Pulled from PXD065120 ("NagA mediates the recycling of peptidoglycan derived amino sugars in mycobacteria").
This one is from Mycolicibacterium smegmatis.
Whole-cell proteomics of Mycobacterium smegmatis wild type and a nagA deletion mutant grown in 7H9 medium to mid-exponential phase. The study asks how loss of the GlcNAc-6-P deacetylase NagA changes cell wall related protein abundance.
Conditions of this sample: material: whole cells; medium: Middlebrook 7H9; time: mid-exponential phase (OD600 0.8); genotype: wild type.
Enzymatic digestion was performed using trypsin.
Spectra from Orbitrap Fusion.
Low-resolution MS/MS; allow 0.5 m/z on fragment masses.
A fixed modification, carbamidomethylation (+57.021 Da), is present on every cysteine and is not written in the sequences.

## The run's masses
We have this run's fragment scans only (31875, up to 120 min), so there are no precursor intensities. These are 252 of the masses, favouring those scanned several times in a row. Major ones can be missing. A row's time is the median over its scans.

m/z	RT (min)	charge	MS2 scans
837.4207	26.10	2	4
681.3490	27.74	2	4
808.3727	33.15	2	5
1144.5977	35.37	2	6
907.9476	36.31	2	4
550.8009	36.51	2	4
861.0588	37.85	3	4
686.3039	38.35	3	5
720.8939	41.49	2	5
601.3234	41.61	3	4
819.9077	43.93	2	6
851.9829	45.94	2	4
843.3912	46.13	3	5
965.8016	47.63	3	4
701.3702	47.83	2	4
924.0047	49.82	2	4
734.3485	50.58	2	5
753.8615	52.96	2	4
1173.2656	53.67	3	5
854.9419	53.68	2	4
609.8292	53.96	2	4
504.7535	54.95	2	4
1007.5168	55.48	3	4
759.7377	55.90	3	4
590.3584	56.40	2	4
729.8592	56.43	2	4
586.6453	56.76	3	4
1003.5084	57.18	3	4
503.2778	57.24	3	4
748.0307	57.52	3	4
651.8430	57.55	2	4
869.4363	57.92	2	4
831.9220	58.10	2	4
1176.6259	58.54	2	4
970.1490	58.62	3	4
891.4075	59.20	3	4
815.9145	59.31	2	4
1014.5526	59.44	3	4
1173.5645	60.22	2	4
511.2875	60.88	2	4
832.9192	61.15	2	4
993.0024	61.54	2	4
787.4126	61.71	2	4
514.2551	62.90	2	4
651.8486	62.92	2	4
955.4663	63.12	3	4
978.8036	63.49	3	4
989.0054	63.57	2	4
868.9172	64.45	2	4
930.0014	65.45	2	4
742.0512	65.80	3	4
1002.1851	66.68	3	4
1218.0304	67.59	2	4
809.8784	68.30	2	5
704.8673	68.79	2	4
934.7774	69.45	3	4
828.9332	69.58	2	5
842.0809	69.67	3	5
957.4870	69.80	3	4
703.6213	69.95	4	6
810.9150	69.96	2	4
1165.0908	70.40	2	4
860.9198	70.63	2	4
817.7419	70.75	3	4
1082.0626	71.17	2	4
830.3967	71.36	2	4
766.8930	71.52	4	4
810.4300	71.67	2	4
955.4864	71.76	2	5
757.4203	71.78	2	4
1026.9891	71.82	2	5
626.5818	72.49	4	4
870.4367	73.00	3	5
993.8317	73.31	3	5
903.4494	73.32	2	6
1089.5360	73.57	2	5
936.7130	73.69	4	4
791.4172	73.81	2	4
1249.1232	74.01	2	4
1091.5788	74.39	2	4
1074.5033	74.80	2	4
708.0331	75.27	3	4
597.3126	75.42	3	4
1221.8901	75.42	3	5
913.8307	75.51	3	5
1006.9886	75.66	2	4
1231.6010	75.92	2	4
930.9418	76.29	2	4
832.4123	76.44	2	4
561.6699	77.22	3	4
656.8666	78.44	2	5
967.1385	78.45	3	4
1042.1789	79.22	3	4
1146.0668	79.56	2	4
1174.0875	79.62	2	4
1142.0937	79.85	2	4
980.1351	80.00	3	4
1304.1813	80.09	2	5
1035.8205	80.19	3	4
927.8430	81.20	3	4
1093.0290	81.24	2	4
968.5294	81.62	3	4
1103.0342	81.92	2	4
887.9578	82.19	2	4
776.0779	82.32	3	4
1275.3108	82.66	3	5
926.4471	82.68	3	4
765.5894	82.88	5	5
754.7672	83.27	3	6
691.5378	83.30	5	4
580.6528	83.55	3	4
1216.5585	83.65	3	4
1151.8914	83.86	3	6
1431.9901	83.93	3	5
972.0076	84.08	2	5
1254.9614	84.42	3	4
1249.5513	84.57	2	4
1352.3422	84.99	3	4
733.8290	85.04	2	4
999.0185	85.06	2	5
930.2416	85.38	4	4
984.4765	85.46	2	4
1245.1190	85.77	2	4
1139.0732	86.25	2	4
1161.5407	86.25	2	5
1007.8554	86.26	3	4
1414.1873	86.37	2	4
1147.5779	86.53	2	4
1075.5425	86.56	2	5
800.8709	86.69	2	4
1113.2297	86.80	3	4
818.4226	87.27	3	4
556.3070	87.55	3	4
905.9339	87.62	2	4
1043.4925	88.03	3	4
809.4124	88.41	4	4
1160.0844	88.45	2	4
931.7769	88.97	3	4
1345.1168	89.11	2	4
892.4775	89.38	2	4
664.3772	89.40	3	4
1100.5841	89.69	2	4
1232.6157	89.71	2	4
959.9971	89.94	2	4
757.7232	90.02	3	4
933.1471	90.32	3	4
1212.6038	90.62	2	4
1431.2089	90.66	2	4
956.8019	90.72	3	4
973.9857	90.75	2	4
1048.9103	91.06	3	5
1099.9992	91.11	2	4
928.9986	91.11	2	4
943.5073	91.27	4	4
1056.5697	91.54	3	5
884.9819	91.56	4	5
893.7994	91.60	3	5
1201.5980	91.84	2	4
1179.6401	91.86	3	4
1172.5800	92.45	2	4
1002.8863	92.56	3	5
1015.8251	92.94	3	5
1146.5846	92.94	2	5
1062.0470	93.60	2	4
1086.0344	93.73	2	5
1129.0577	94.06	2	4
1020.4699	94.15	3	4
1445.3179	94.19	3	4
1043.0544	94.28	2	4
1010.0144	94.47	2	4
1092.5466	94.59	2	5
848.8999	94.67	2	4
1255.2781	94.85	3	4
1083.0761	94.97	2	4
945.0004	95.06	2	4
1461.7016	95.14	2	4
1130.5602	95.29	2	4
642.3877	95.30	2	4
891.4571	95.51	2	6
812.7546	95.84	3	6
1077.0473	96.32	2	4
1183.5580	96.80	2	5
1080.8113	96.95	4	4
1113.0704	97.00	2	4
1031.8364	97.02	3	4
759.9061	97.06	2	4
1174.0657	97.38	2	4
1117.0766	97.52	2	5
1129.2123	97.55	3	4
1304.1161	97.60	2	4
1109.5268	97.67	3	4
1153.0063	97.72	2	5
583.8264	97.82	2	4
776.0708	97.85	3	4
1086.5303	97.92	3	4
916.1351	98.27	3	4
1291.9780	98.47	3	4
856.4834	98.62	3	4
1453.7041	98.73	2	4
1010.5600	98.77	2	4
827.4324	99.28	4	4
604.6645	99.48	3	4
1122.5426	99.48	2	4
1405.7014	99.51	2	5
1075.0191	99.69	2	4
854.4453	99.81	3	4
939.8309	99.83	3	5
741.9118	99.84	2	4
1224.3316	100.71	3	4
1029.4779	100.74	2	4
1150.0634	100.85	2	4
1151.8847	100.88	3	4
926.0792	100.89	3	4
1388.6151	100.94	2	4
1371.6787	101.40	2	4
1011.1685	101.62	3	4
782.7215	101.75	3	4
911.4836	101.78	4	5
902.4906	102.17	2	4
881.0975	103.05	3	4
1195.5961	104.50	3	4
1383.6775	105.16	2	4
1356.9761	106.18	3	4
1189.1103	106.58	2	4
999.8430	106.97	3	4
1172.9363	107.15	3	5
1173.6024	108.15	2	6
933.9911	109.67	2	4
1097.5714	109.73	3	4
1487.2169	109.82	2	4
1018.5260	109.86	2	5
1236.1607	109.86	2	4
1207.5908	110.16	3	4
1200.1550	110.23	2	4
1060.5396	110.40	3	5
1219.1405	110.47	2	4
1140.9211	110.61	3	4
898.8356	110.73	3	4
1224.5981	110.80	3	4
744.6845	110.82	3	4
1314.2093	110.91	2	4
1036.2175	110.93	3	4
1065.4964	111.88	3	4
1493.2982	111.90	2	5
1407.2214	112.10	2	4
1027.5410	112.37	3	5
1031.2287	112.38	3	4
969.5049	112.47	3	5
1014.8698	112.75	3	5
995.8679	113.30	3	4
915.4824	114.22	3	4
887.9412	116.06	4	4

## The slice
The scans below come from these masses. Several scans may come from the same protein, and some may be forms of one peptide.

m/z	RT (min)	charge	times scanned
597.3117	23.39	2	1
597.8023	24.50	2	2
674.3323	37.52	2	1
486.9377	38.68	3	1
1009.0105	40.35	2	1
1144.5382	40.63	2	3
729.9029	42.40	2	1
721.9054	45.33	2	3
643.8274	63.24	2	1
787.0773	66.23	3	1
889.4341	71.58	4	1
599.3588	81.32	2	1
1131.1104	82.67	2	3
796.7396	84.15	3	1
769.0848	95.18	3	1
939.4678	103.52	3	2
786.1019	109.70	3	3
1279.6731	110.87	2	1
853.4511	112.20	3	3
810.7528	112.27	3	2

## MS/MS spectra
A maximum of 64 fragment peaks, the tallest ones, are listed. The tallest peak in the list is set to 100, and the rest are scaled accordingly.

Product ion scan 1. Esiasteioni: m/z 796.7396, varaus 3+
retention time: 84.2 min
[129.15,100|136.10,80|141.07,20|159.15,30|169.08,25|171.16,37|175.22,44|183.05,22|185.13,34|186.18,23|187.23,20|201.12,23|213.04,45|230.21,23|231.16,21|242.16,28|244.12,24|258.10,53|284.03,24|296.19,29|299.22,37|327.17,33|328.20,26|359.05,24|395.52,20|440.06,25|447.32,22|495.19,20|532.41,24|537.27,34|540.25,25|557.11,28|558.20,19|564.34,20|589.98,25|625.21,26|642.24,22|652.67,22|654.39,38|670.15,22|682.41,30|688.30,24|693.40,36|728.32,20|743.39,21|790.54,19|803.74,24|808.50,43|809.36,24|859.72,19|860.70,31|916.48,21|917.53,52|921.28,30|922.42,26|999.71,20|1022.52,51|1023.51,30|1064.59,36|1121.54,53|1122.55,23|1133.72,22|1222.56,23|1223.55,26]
Possible peptides:
  TPDDQILALDGKVTLDENAGFR, probability 0.99
From: Succinate--CoA ligase [ADP-forming] subunit beta (sucC, A0R3M4)
Fragment annotation: 171.16 is a_2; 175.22 is y_1; 296.19 is b_3-18; 540.25 is b_5-17; 557.11 is b_5; 564.34 is y_5; 625.21 is y_11^2+ or b_12-18^2+; 670.15 is b_6; 693.40 is y_6; 803.74 is y_15^2+; 808.50 is y_7; 809.36 is y_7 13C; 916.48 is y_17^2+; 921.28 is y_8; 1022.52 is y_9; 1023.51 is y_9 13C; 1064.59 is b_10-18; 1121.54 is y_10; 1122.55 is y_10 13C

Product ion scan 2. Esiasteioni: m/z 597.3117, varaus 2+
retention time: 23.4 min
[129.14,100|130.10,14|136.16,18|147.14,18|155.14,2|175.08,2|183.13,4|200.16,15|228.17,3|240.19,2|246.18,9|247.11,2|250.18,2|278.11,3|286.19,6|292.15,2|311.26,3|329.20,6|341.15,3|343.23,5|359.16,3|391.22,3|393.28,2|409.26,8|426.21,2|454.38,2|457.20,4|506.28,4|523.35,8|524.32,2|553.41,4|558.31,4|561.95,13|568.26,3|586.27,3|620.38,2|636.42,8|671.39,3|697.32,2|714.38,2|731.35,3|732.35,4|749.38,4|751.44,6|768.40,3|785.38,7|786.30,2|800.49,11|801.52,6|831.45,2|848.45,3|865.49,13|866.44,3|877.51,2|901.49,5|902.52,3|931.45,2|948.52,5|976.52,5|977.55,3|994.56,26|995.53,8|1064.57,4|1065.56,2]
Possible peptides:
  AKENDLNYVK, probability 0.99
From: Succinate--CoA ligase [ADP-forming] subunit beta (sucC, A0R3M4)
Fragment annotation: 129.14 is y_1-18; 136.16 is imm. Y; 147.14 is y_1; 183.13 is b_2-17; 200.16 is b_2; 228.17 is y_2-18; 246.18 is y_2; 311.26 is b_3-18; 329.20 is b_3; 391.22 is y_3-18; 409.26 is y_3; 426.21 is b_4-17; 506.28 is y_4-17; 523.35 is y_4; 524.32 is y_4 13C; 558.31 is b_5; 561.95 is y_9^2+; 636.42 is y_5; 671.39 is b_6; 751.44 is y_6; 768.40 is b_7-17; 785.38 is b_7; 786.30 is b_7 13C; 848.45 is y_7-17; 865.49 is y_7; 866.44 is y_7 13C; 931.45 is b_8-17; 948.52 is b_8; 976.52 is y_8-18; 994.56 is y_8; 995.53 is y_8 13C

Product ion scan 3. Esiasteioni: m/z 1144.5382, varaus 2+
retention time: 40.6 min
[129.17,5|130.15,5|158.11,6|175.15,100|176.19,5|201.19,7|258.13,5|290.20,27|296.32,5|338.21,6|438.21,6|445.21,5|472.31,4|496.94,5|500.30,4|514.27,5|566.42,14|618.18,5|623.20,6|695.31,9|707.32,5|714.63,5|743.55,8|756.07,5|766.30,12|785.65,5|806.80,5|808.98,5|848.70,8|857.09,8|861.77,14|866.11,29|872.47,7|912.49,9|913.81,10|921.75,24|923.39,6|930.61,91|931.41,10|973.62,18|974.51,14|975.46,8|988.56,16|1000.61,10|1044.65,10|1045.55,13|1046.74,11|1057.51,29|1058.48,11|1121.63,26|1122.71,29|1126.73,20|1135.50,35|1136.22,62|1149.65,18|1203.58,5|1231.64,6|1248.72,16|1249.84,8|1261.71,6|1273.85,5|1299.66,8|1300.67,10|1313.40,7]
Possible peptides:
  VTLDENAGFRQPGHAEFEDR, probability 0.99
From: Succinate--CoA ligase [ADP-forming] subunit beta (sucC, A0R3M4)
Fragment annotation: 158.11 is y_1-17; 175.15 is y_1; 201.19 is b_2; 290.20 is y_2; 296.32 is b_3-18; 566.42 is y_4; 695.31 is y_5; 743.55 is b_7; 766.30 is y_6; 808.98 is y_14^2+; 857.09 is y_15-18^2+; 866.11 is y_15^2+; 930.61 is y_16^2+; 1044.65 is y_18^2+; 1057.51 is y_9; 1058.48 is y_9 13C; 1135.50 is precursor-18^2+; 1203.58 is a_11; 1231.64 is b_11; 1300.67 is a_12

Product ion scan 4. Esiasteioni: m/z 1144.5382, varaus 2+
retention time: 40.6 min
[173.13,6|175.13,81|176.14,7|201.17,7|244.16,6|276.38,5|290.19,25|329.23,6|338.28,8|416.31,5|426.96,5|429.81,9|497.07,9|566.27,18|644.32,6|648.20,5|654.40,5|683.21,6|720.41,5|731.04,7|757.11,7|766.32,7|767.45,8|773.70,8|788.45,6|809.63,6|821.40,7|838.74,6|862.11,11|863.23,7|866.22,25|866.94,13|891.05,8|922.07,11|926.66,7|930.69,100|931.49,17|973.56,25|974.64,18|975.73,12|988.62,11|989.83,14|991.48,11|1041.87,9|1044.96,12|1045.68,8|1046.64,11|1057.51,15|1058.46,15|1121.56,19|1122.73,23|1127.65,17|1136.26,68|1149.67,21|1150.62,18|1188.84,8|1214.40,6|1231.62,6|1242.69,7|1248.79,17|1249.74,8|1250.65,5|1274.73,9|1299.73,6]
The same precursor as scan 3 and at about the same time. The peaks in common include scan 3's y_1, y_2, y_4, y_6, y_9, y_15^2+, y_16^2+ and y_18^2+.
Possible peptides:
  VTLDENAGFRQPGHAEFEDR, probability 0.90
From: Succinate--CoA ligase [ADP-forming] subunit beta (sucC, A0R3M4)
Fragment annotation: 173.13 is a_2; 175.13 is y_1; 201.17 is b_2; 290.19 is y_2; 566.27 is y_4; 644.32 is a_6; 654.40 is b_6-18; 766.32 is y_6; 862.11 is b_16^2+; 866.22 is y_15^2+; 930.69 is y_16^2+; 1044.96 is y_18^2+; 1057.51 is y_9; 1231.62 is b_11

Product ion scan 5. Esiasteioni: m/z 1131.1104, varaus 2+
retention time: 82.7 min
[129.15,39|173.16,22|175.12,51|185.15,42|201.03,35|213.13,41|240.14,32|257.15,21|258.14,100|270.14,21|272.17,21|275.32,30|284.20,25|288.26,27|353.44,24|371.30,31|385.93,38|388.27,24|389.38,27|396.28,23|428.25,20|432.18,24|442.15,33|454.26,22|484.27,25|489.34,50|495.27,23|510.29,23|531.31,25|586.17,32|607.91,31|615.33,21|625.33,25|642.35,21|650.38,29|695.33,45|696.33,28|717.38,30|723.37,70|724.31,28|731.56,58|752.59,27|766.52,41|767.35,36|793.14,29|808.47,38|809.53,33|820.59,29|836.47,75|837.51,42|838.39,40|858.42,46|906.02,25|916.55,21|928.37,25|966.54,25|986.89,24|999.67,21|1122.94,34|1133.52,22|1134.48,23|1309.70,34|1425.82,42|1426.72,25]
Possible peptides:
  SIAEQGHLPAEVLDAAAVTIQK, probability 0.99
From: Succinate--CoA ligase [ADP-forming] subunit beta (sucC, A0R3M4)
Fragment annotation: 129.15 is y_1-18; 173.16 is a_2; 201.03 is b_2; 257.15 is y_2-18; 258.14 is y_2-17; 272.17 is b_3; 275.32 is y_2; 388.27 is y_3; 489.34 is y_4; 586.17 is b_6; 642.35 is y_6-17; 695.33 is a_7; 723.37 is b_7; 724.31 is b_7 13C; 766.52 is b_15^2+; 808.47 is a_8; 836.47 is b_8; 837.51 is b_8 13C; 916.55 is y_9; 1122.94 is precursor-17^2+; 1133.52 is b_11; 1425.82 is y_14; 1426.72 is y_14 13C

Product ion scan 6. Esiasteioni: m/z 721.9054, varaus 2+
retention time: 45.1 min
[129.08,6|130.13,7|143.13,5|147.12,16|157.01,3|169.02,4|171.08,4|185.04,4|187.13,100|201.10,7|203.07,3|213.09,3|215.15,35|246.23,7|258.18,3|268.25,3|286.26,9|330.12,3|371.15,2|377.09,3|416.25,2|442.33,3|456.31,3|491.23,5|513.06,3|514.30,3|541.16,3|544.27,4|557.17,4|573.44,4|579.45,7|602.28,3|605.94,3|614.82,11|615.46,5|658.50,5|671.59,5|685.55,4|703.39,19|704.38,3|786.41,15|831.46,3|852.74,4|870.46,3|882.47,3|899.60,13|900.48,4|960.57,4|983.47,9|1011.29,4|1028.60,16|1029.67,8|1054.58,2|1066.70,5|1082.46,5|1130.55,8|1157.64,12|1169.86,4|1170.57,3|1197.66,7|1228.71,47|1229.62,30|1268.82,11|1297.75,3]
Possible peptides:
  TIAEEIGRPVMVK, probability 0.99
From: Succinate--CoA ligase [ADP-forming] subunit beta (sucC, A0R3M4)
Fragment annotation: 129.08 is y_1-18; 130.13 is y_1-17; 147.12 is y_1; 187.13 is a_2; 215.15 is b_2; 246.23 is y_2; 258.18 is a_3; 268.25 is b_3-18; 286.26 is b_3; 544.27 is b_5; 573.44 is y_5; 579.45 is y_10^2+; 614.82 is y_11^2+; 671.59 is y_12^2+; 786.41 is y_7; 870.46 is b_8; 882.47 is y_8-17; 899.60 is y_8; 900.48 is y_8 13C; 1028.60 is y_9; 1029.67 is y_9 13C; 1066.70 is b_10; 1157.64 is y_10; 1197.66 is b_11; 1228.71 is y_11; 1229.62 is y_11 13C; 1268.82 is a_12

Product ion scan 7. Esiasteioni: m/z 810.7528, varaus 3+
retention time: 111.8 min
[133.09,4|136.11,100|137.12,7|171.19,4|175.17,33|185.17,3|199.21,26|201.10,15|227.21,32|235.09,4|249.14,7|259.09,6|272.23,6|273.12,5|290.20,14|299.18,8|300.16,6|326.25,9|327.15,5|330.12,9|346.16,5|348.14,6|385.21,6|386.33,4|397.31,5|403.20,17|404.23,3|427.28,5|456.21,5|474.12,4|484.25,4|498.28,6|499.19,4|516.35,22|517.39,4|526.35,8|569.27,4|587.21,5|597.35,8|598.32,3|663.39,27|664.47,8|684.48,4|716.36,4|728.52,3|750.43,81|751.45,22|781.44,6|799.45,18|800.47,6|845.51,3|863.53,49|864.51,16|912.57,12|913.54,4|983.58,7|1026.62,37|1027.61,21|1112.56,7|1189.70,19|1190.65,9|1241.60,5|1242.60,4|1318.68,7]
Possible peptides:
  LLVAEASDIAEEYYISFLLDR, probability 0.99
From: Succinate--CoA ligase [ADP-forming] subunit beta (sucC, A0R3M4)
Fragment annotation: 136.11 is imm. Y; 175.17 is y_1; 199.21 is a_2; 227.21 is b_2; 272.23 is y_2-18; 290.20 is y_2; 326.25 is b_3; 385.21 is y_3-18; 397.31 is b_4; 403.20 is y_3; 404.23 is y_3 13C; 516.35 is y_4; 517.39 is y_4 13C; 526.35 is b_5; 597.35 is b_6; 598.32 is b_6 13C; 663.39 is y_5; 664.47 is y_5 13C; 684.48 is b_7; 750.43 is y_6; 751.45 is y_6 13C; 781.44 is b_8-18; 799.45 is b_8; 800.47 is b_8 13C; 845.51 is y_7-18; 863.53 is y_7; 864.51 is y_7 13C; 912.57 is b_9; 913.54 is b_9 13C; 983.58 is b_10; 1026.62 is y_8; 1027.61 is y_8 13C; 1112.56 is b_11; 1189.70 is y_9; 1190.65 is y_9 13C; 1241.60 is b_12; 1242.60 is b_12 13C; 1318.68 is y_10

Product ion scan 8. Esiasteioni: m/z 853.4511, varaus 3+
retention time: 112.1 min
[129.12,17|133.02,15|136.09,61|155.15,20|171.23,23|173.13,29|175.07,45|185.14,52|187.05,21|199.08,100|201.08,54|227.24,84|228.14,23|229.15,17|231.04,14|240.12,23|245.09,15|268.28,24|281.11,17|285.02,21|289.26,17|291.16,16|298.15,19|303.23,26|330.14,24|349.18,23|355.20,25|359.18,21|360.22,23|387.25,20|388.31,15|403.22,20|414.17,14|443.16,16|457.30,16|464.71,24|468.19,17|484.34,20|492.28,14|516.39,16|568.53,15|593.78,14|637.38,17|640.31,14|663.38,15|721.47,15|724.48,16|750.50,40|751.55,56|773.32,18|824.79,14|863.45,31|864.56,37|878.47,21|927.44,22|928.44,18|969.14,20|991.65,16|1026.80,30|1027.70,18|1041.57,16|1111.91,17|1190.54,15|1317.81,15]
Against scan 7, the neutral mass is about 128.09 Da heavier. Shared peaks include scan 7's y_1, y_3, y_4, y_5, y_6 and y_7. Moved by the same mass: scan 7's b_2 to 355.20 (b_3 here), b_8 to 927.44 (b_9 here).
Possible peptides:
  KLLVAEASDIAEEYYISFLLDR, probability 0.99
From: Succinate--CoA ligase [ADP-forming] subunit beta (sucC, A0R3M4)
Fragment annotation: 136.09 is imm. Y; 175.07 is y_1; 355.20 is b_3; 403.22 is y_3; 464.71 is b_9^2+; 516.39 is y_4; 637.38 is b_6-17; 663.38 is y_5; 724.48 is y_11^2+; 750.50 is y_6; 863.45 is y_7; 927.44 is b_9

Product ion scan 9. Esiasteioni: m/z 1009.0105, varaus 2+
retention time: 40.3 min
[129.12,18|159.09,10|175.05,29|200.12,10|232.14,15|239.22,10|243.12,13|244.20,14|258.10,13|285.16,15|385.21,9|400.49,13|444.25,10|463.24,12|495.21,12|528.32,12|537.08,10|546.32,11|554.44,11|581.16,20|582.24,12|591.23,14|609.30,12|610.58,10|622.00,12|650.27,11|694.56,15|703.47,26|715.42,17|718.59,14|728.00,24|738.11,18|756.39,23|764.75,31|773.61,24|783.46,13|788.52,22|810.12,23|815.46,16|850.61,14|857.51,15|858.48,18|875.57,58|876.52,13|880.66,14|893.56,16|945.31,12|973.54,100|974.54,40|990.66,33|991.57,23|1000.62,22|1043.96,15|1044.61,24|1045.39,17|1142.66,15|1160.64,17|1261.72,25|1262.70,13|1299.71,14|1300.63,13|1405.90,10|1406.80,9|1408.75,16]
Possible peptides:
  AGEITHFTGIDSPYQRPK, probability 0.99
From: Multifunctional fusion protein (cysNC, A0R241)
Fragment annotation: 129.12 is b_2; 244.20 is y_2; 258.10 is b_3; 444.25 is a_5; 528.32 is y_4; 609.30 is b_6; 756.39 is b_7; 773.61 is y_13^2+; 788.52 is y_6; 857.51 is b_8; 858.48 is y_7-17; 875.57 is y_7; 876.52 is y_7 13C; 880.66 is y_15^2+; 945.31 is y_16^2+; 973.54 is y_17^2+ or y_8-17; 990.66 is y_8; 991.57 is y_8 13C; 1142.66 is b_11 or y_10-18; 1160.64 is y_10; 1261.72 is y_11; 1262.70 is y_11 13C; 1408.75 is y_12

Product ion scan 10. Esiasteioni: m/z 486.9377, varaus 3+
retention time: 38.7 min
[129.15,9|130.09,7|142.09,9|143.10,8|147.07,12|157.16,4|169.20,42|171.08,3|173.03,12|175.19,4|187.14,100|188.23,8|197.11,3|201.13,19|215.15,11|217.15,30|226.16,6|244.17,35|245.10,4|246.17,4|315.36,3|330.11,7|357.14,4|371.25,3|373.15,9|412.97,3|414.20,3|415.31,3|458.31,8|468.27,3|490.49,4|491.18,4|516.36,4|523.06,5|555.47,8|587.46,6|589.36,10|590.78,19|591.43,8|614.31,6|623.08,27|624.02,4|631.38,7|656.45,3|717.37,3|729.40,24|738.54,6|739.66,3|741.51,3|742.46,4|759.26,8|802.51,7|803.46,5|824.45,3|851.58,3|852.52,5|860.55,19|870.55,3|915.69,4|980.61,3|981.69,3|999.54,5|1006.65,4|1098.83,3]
Compared with scan 6, the neutral mass is about 16.00 Da heavier. The peaks in common include scan 6's b_2, b_8, y_1 and y_2. Moved by the same mass, divided by the ion's charge: that scan's y_5 to 589.36, y_7 to 802.51, y_8 to 915.69, y_10^2+ to 587.46, y_11^2+ to 623.08.
Possible peptides:
  TIAEEIGRPVM[Oxidation]VK, probability 0.99
From: Succinate--CoA ligase [ADP-forming] subunit beta (sucC, A0R3M4)
Fragment annotation: 129.15 is y_1-18; 147.07 is y_1; 187.14 is a_2; 215.15 is b_2; 246.17 is y_2; 373.15 is y_6^2+; 458.31 is y_8^2+; 523.06 is y_9^2+; 587.46 is y_10^2+; 589.36 is y_5; 623.08 is y_11^2+; 802.51 is y_7; 870.55 is b_8; 915.69 is y_8

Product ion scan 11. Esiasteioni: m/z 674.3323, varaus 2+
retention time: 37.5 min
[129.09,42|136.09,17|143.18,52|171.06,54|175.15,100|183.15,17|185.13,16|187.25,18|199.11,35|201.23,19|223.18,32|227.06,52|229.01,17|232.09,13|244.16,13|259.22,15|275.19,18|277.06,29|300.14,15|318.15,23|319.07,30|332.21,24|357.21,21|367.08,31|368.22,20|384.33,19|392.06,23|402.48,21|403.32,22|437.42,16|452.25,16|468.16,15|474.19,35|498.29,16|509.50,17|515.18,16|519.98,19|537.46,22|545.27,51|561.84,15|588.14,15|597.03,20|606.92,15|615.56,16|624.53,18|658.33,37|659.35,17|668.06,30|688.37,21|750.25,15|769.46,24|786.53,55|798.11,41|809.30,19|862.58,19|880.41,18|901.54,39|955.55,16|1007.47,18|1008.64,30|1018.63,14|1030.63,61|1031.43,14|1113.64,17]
Possible peptides:
  AVM[Oxidation]EDQLAAVER, probability 0.99
From: Multifunctional fusion protein (cysNC, A0R241)
Fragment annotation: 143.18 is a_2; 171.06 is b_2; 175.15 is y_1; 300.14 is b_3-18; 318.15 is b_3; 403.32 is y_3; 474.19 is y_4; 545.27 is y_5; 658.33 is y_6; 659.35 is y_6 13C; 769.46 is y_7-17; 786.53 is y_7; 901.54 is y_8; 1030.63 is y_9

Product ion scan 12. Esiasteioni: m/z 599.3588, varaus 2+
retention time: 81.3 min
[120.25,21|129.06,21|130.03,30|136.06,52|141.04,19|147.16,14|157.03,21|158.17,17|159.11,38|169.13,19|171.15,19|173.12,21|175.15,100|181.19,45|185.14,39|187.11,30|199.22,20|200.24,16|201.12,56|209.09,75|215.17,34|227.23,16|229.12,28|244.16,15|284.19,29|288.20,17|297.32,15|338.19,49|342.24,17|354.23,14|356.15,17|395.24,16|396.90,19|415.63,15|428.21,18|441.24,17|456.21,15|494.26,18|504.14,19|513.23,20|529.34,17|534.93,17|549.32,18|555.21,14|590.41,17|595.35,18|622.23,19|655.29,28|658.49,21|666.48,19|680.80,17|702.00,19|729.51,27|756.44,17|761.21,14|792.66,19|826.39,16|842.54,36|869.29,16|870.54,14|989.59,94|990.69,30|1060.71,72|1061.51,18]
Possible peptides:
  HAFLASLLGIR, probability 0.99
From: Multifunctional fusion protein (cysNC, A0R241)
Fragment annotation: 120.25 is imm. F; 175.15 is y_1; 181.19 is a_2; 209.09 is b_2; 288.20 is y_2; 338.19 is b_3-18; 356.15 is b_3; 441.24 is a_4; 590.41 is precursor-18^2+; 658.49 is y_6; 729.51 is y_7; 842.54 is y_8; 989.59 is y_9; 990.69 is y_9 13C; 1060.71 is y_10

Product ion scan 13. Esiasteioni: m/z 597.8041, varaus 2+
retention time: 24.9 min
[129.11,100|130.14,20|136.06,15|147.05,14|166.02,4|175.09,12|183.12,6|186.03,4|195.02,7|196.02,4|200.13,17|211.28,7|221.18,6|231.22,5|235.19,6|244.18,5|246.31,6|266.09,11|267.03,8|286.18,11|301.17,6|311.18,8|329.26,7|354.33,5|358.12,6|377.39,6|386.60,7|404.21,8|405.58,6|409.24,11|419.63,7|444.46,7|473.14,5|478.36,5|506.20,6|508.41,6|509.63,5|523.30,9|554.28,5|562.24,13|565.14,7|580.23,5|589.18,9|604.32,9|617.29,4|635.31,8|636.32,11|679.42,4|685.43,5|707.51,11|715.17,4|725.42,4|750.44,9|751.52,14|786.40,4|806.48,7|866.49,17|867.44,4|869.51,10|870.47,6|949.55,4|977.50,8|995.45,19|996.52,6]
Relative to scan 2, this peptide measures about 0.98 Da heavier. Recurring here: that scan's b_3, y_1, y_2, y_3, y_4, y_5, y_6 and y_9^2+.
Possible peptides:
  AKEN[Deamidated]DLNYVK, probability 0.99
From: Succinate--CoA ligase [ADP-forming] subunit beta (sucC, A0R3M4)
Fragment annotation: 129.11 is y_1-18; 136.06 is imm. Y; 147.05 is y_1; 183.12 is b_2-17; 200.13 is b_2; 246.31 is y_2; 301.17 is a_3; 311.18 is b_3-18; 329.26 is b_3; 409.24 is y_3; 506.20 is y_4-17; 523.30 is y_4; 562.24 is y_9^2+; 636.32 is y_5; 751.52 is y_6; 786.40 is b_7; 866.49 is y_7; 867.44 is y_7 13C; 949.55 is b_8; 977.50 is y_8-18; 995.45 is y_8; 996.52 is y_8 13C

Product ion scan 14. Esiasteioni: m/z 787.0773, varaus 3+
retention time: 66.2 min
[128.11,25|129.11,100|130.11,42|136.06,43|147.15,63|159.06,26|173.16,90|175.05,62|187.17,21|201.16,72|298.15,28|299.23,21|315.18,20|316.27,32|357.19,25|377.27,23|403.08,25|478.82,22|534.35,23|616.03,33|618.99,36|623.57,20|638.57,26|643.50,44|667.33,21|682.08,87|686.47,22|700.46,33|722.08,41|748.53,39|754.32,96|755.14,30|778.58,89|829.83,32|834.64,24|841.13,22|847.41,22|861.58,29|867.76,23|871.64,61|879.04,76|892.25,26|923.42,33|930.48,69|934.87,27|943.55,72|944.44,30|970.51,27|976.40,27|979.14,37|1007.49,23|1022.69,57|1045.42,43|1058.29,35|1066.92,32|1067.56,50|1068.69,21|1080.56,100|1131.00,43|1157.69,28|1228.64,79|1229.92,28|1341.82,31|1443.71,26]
Against scan 6, this peptide measures about 916.41 Da heavier. Shared peaks include scan 6's y_1, y_10 and y_11.
Possible peptides:
  VTDSAEDAKTIAEEIGRPVMVK, probability 0.99
From: Succinate--CoA ligase [ADP-forming] subunit beta (sucC, A0R3M4)
Fragment annotation: 129.11 is y_1-18; 147.15 is y_1; 173.16 is a_2; 201.16 is b_2; 298.15 is b_3-18; 316.27 is b_3; 377.27 is y_3; 403.08 is b_4; 682.08 is y_19^3+; 722.08 is y_13^2+; 754.32 is y_21^3+; 778.58 is b_15-18^2+; 879.04 is y_16^2+; 943.55 is y_17^2+; 970.51 is y_18-17^2+ or y_18-18^2+; 979.14 is y_18^2+; 1022.69 is y_19^2+; 1131.00 is y_21^2+; 1157.69 is y_10; 1228.64 is y_11; 1341.82 is y_12; 1443.71 is b_14-17

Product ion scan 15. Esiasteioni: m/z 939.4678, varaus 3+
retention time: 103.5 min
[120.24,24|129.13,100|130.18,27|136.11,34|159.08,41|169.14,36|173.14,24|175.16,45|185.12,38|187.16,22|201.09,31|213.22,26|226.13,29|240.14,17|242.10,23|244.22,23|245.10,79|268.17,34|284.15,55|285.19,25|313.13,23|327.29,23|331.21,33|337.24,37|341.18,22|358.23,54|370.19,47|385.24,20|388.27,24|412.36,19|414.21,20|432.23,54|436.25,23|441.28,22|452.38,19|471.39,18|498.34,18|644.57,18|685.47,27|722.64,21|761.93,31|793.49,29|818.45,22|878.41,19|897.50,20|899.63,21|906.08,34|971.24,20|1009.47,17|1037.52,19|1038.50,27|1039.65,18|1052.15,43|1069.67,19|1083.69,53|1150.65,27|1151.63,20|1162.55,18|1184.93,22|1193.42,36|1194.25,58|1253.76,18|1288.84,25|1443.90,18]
Possible peptides:
  SDKTPWYEGPALLAHLEDVYIAGDR, probability 0.90
From: Multifunctional fusion protein (cysNC, A0R241)
Fragment annotation: 136.11 is imm. Y; 159.08 is imm. W; 175.16 is y_1; 185.12 is b_2-18; 313.13 is b_3-18; 331.21 is b_3; 358.23 is b_6^2+; 414.21 is b_4-18; 432.23 is b_4; 644.57 is y_11^2+; 793.49 is y_7; 878.41 is b_7; 1037.52 is y_9; 1150.65 is y_10; 1151.63 is y_10 13C; 1193.42 is y_21^2+

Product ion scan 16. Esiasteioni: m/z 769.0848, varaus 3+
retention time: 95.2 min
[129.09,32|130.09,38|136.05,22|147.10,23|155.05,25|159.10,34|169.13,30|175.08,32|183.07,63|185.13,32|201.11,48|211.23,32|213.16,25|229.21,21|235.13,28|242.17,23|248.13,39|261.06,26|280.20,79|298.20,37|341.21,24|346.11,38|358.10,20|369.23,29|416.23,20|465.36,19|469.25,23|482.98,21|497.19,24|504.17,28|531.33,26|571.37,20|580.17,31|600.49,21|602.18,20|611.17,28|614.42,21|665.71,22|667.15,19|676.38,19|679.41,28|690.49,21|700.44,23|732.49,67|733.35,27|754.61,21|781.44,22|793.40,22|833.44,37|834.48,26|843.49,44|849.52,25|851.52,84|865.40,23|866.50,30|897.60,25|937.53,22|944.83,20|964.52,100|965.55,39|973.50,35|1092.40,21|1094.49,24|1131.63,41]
Possible peptides:
  LDVHDVTAIPLSALQGDNVVTK, probability 0.99
From: Multifunctional fusion protein (cysNC, A0R241)
Fragment annotation: 129.09 is y_1-18; 130.09 is y_1-17; 147.10 is y_1; 201.11 is a_2; 229.21 is b_2; 248.13 is y_2; 465.36 is b_4; 482.98 is b_9^2+; 531.33 is b_10^2+; 580.17 is b_5; 667.15 is b_13^2+; 679.41 is b_6; 732.49 is y_7; 733.35 is y_7 13C; 754.61 is y_15-18^2+; 833.44 is b_8-18; 851.52 is b_8; 964.52 is b_9; 965.55 is b_9 13C; 973.50 is y_9; 1131.63 is y_11

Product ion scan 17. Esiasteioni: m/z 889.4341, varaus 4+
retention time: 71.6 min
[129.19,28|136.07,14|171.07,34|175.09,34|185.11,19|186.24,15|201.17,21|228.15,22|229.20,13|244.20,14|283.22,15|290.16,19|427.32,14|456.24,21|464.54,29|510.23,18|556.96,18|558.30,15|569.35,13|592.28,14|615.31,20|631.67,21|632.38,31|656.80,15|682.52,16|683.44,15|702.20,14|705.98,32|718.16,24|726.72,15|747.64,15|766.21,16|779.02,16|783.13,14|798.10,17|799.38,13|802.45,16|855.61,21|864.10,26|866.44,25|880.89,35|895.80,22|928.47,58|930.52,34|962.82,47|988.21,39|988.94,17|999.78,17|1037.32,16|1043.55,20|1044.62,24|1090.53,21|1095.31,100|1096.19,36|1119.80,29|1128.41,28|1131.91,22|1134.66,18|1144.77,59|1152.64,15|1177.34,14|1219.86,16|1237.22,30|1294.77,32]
Compared with scan 3, the neutral mass is about 1266.65 Da heavier. The peaks in common include scan 3's y_1, y_2, y_6, y_16^2+ and y_18^2+.
Possible peptides:
  TPDDQILALDGKVTLDENAGFRQPGHAEFEDR, probability 0.90
From: Succinate--CoA ligase [ADP-forming] subunit beta (sucC, A0R3M4)
Fragment annotation: 171.07 is a_2; 175.09 is y_1; 290.16 is y_2; 766.21 is y_6; 930.52 is y_16^2+; 962.82 is y_26^3+; 988.21 is y_17^2+; 1044.62 is y_18^2+; 1095.31 is y_19^2+; 1119.80 is y_30^3+; 1144.77 is y_20^2+; 1237.22 is y_22^2+; 1294.77 is y_23^2+

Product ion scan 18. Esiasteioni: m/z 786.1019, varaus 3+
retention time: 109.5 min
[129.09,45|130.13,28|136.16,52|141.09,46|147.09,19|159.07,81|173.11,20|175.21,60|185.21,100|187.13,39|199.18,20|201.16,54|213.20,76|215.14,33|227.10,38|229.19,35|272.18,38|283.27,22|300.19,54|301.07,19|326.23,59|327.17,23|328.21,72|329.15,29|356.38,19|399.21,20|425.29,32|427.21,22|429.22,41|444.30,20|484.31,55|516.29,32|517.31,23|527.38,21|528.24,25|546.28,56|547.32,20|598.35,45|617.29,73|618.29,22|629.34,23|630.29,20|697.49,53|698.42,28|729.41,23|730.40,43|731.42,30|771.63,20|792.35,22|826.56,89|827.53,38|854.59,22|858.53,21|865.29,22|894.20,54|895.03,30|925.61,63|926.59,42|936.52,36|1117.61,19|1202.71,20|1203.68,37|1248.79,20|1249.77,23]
Possible peptides:
  LWEVFVKEDATLVEVNPLVR, probability 0.99
From: Succinate--CoA ligase [ADP-forming] subunit beta (sucC, A0R3M4)
Fragment annotation: 159.07 is imm. W; 175.21 is y_1; 272.18 is a_2; 300.19 is b_2; 429.22 is b_3; 484.31 is y_4; 516.29 is b_8^2+; 528.24 is b_4; 598.35 is y_5; 697.49 is y_6; 698.42 is y_6 13C; 792.35 is y_14^2+; 826.56 is y_7; 827.53 is y_7 13C; 925.61 is y_8; 926.59 is y_8 13C

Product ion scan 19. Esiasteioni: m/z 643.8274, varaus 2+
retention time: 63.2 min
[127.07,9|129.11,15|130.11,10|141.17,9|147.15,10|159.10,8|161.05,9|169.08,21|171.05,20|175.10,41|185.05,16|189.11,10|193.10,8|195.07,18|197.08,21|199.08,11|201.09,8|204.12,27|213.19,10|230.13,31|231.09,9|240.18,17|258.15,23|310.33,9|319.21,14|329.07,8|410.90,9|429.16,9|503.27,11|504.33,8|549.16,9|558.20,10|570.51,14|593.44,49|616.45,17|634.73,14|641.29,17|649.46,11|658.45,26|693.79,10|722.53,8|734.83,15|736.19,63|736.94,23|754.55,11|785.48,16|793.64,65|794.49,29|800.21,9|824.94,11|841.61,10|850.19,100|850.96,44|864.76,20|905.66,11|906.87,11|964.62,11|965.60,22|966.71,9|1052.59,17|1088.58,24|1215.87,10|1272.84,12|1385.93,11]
Possible peptides:
  TPDDQ[Deamidated]ILALDGK, probability 0.98
From: Succinate--CoA ligase [ADP-forming] subunit beta (sucC, A0R3M4)
Fragment annotation: 129.11 is y_1-18; 147.15 is y_1; 171.05 is a_2; 199.08 is b_2; 204.12 is y_2; 319.21 is y_3; 429.16 is b_4; 503.27 is y_5; 558.20 is b_5; 593.44 is y_11^2+; 616.45 is y_6; 634.73 is precursor-18^2+; 1088.58 is y_10

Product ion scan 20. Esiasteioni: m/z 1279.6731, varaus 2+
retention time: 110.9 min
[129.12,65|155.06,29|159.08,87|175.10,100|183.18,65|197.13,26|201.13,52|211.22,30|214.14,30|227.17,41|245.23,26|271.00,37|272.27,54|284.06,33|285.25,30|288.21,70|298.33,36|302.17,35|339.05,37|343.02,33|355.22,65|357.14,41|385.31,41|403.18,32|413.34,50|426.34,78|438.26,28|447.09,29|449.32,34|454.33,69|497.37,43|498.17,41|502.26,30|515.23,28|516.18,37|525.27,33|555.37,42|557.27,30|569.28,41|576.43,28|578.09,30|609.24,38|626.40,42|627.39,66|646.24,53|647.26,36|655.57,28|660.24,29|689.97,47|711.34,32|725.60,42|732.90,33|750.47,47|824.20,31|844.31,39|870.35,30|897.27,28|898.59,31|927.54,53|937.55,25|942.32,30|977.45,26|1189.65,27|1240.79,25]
Same neutral mass as scan 8, at another charge. Recurring here: scan 8's b_3, b_9, y_1, y_3, y_4 and y_6.
Possible peptides:
  KLLVAEASDIAEEYYISFLLDR, probability 0.99
From: Succinate--CoA ligase [ADP-forming] subunit beta (sucC, A0R3M4)
Fragment annotation: 175.10 is y_1; 214.14 is a_2; 355.22 is b_3; 403.18 is y_3; 454.33 is b_4; 516.18 is y_4; 525.27 is b_5; 725.60 is b_7; 750.47 is y_6; 927.54 is b_9; 1189.65 is y_9; 1240.79 is b_12

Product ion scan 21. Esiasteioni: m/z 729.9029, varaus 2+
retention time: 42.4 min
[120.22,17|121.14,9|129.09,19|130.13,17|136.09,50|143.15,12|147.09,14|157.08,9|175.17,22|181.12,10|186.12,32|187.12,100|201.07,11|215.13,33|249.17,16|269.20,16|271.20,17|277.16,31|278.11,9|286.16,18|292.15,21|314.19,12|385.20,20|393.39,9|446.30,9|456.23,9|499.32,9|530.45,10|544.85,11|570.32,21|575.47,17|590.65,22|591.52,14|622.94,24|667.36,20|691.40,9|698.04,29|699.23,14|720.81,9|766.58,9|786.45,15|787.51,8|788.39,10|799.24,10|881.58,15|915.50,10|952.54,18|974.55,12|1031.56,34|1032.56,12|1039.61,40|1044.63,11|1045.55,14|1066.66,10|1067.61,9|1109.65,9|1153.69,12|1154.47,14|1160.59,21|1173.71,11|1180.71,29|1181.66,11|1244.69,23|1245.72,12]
Same neutral mass as scan 10, in a different charge state, but 4 min later. Recurring here: that scan's b_2, y_1, y_8 and y_11^2+.
Possible peptides:
  TIAEEIGRPVM[Oxidation]VK, probability 0.99
From: Succinate--CoA ligase [ADP-forming] subunit beta (sucC, A0R3M4)
Fragment annotation: 129.09 is y_1-18; 147.09 is y_1; 187.12 is a_2; 215.13 is b_2; 286.16 is b_3; 393.39 is y_3; 622.94 is y_11^2+; 720.81 is precursor-18^2+; 915.50 is y_8; 1044.63 is y_9; 1066.66 is b_10; 1173.71 is y_10; 1244.69 is y_11; 1245.72 is y_11 13C

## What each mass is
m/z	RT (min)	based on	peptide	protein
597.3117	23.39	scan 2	AKENDLNYVK	sucC
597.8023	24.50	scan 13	AKEN[Deamidated]DLNYVK	sucC
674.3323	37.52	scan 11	AVM[Oxidation]EDQLAAVER	cysNC
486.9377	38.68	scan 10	TIAEEIGRPVM[Oxidation]VK	sucC
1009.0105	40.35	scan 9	AGEITHFTGIDSPYQRPK	cysNC
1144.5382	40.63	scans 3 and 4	VTLDENAGFRQPGHAEFEDR	sucC
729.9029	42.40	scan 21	TIAEEIGRPVM[Oxidation]VK	sucC
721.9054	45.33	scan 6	TIAEEIGRPVMVK	sucC
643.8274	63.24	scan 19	TPDDQ[Deamidated]ILALDGK	sucC
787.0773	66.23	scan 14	VTDSAEDAKTIAEEIGRPVMVK	sucC
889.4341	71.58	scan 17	TPDDQILALDGKVTLDENAGFRQPGHAEFEDR	sucC
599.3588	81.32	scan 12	HAFLASLLGIR	cysNC
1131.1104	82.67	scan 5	SIAEQGHLPAEVLDAAAVTIQK	sucC
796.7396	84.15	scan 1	TPDDQILALDGKVTLDENAGFR	sucC
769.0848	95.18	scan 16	LDVHDVTAIPLSALQGDNVVTK	cysNC
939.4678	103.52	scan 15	SDKTPWYEGPALLAHLEDVYIAGDR	cysNC
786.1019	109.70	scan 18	LWEVFVKEDATLVEVNPLVR	sucC
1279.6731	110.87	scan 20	KLLVAEASDIAEEYYISFLLDR	sucC
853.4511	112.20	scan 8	KLLVAEASDIAEEYYISFLLDR	sucC
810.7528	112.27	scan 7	LLVAEASDIAEEYYISFLLDR	sucC

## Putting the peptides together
- Scans 1, 2, 3, 4, 5, 6, 7, 8, 10, 13, 14, 17, 18, 19, 20 and 21: 11 peptides of Succinate--CoA ligase [ADP-forming] subunit beta (sucC, A0R3M4). These scans cover residues 24-45, 87-108, 154-227 and 237-246 of its 387 residues.
- Scans 9, 11, 12, 15 and 16: 5 peptides of Multifunctional fusion protein (cysNC, A0R241). These scans cover residues 33-44, 129-139, 172-218 and 573-590 of its 617 residues.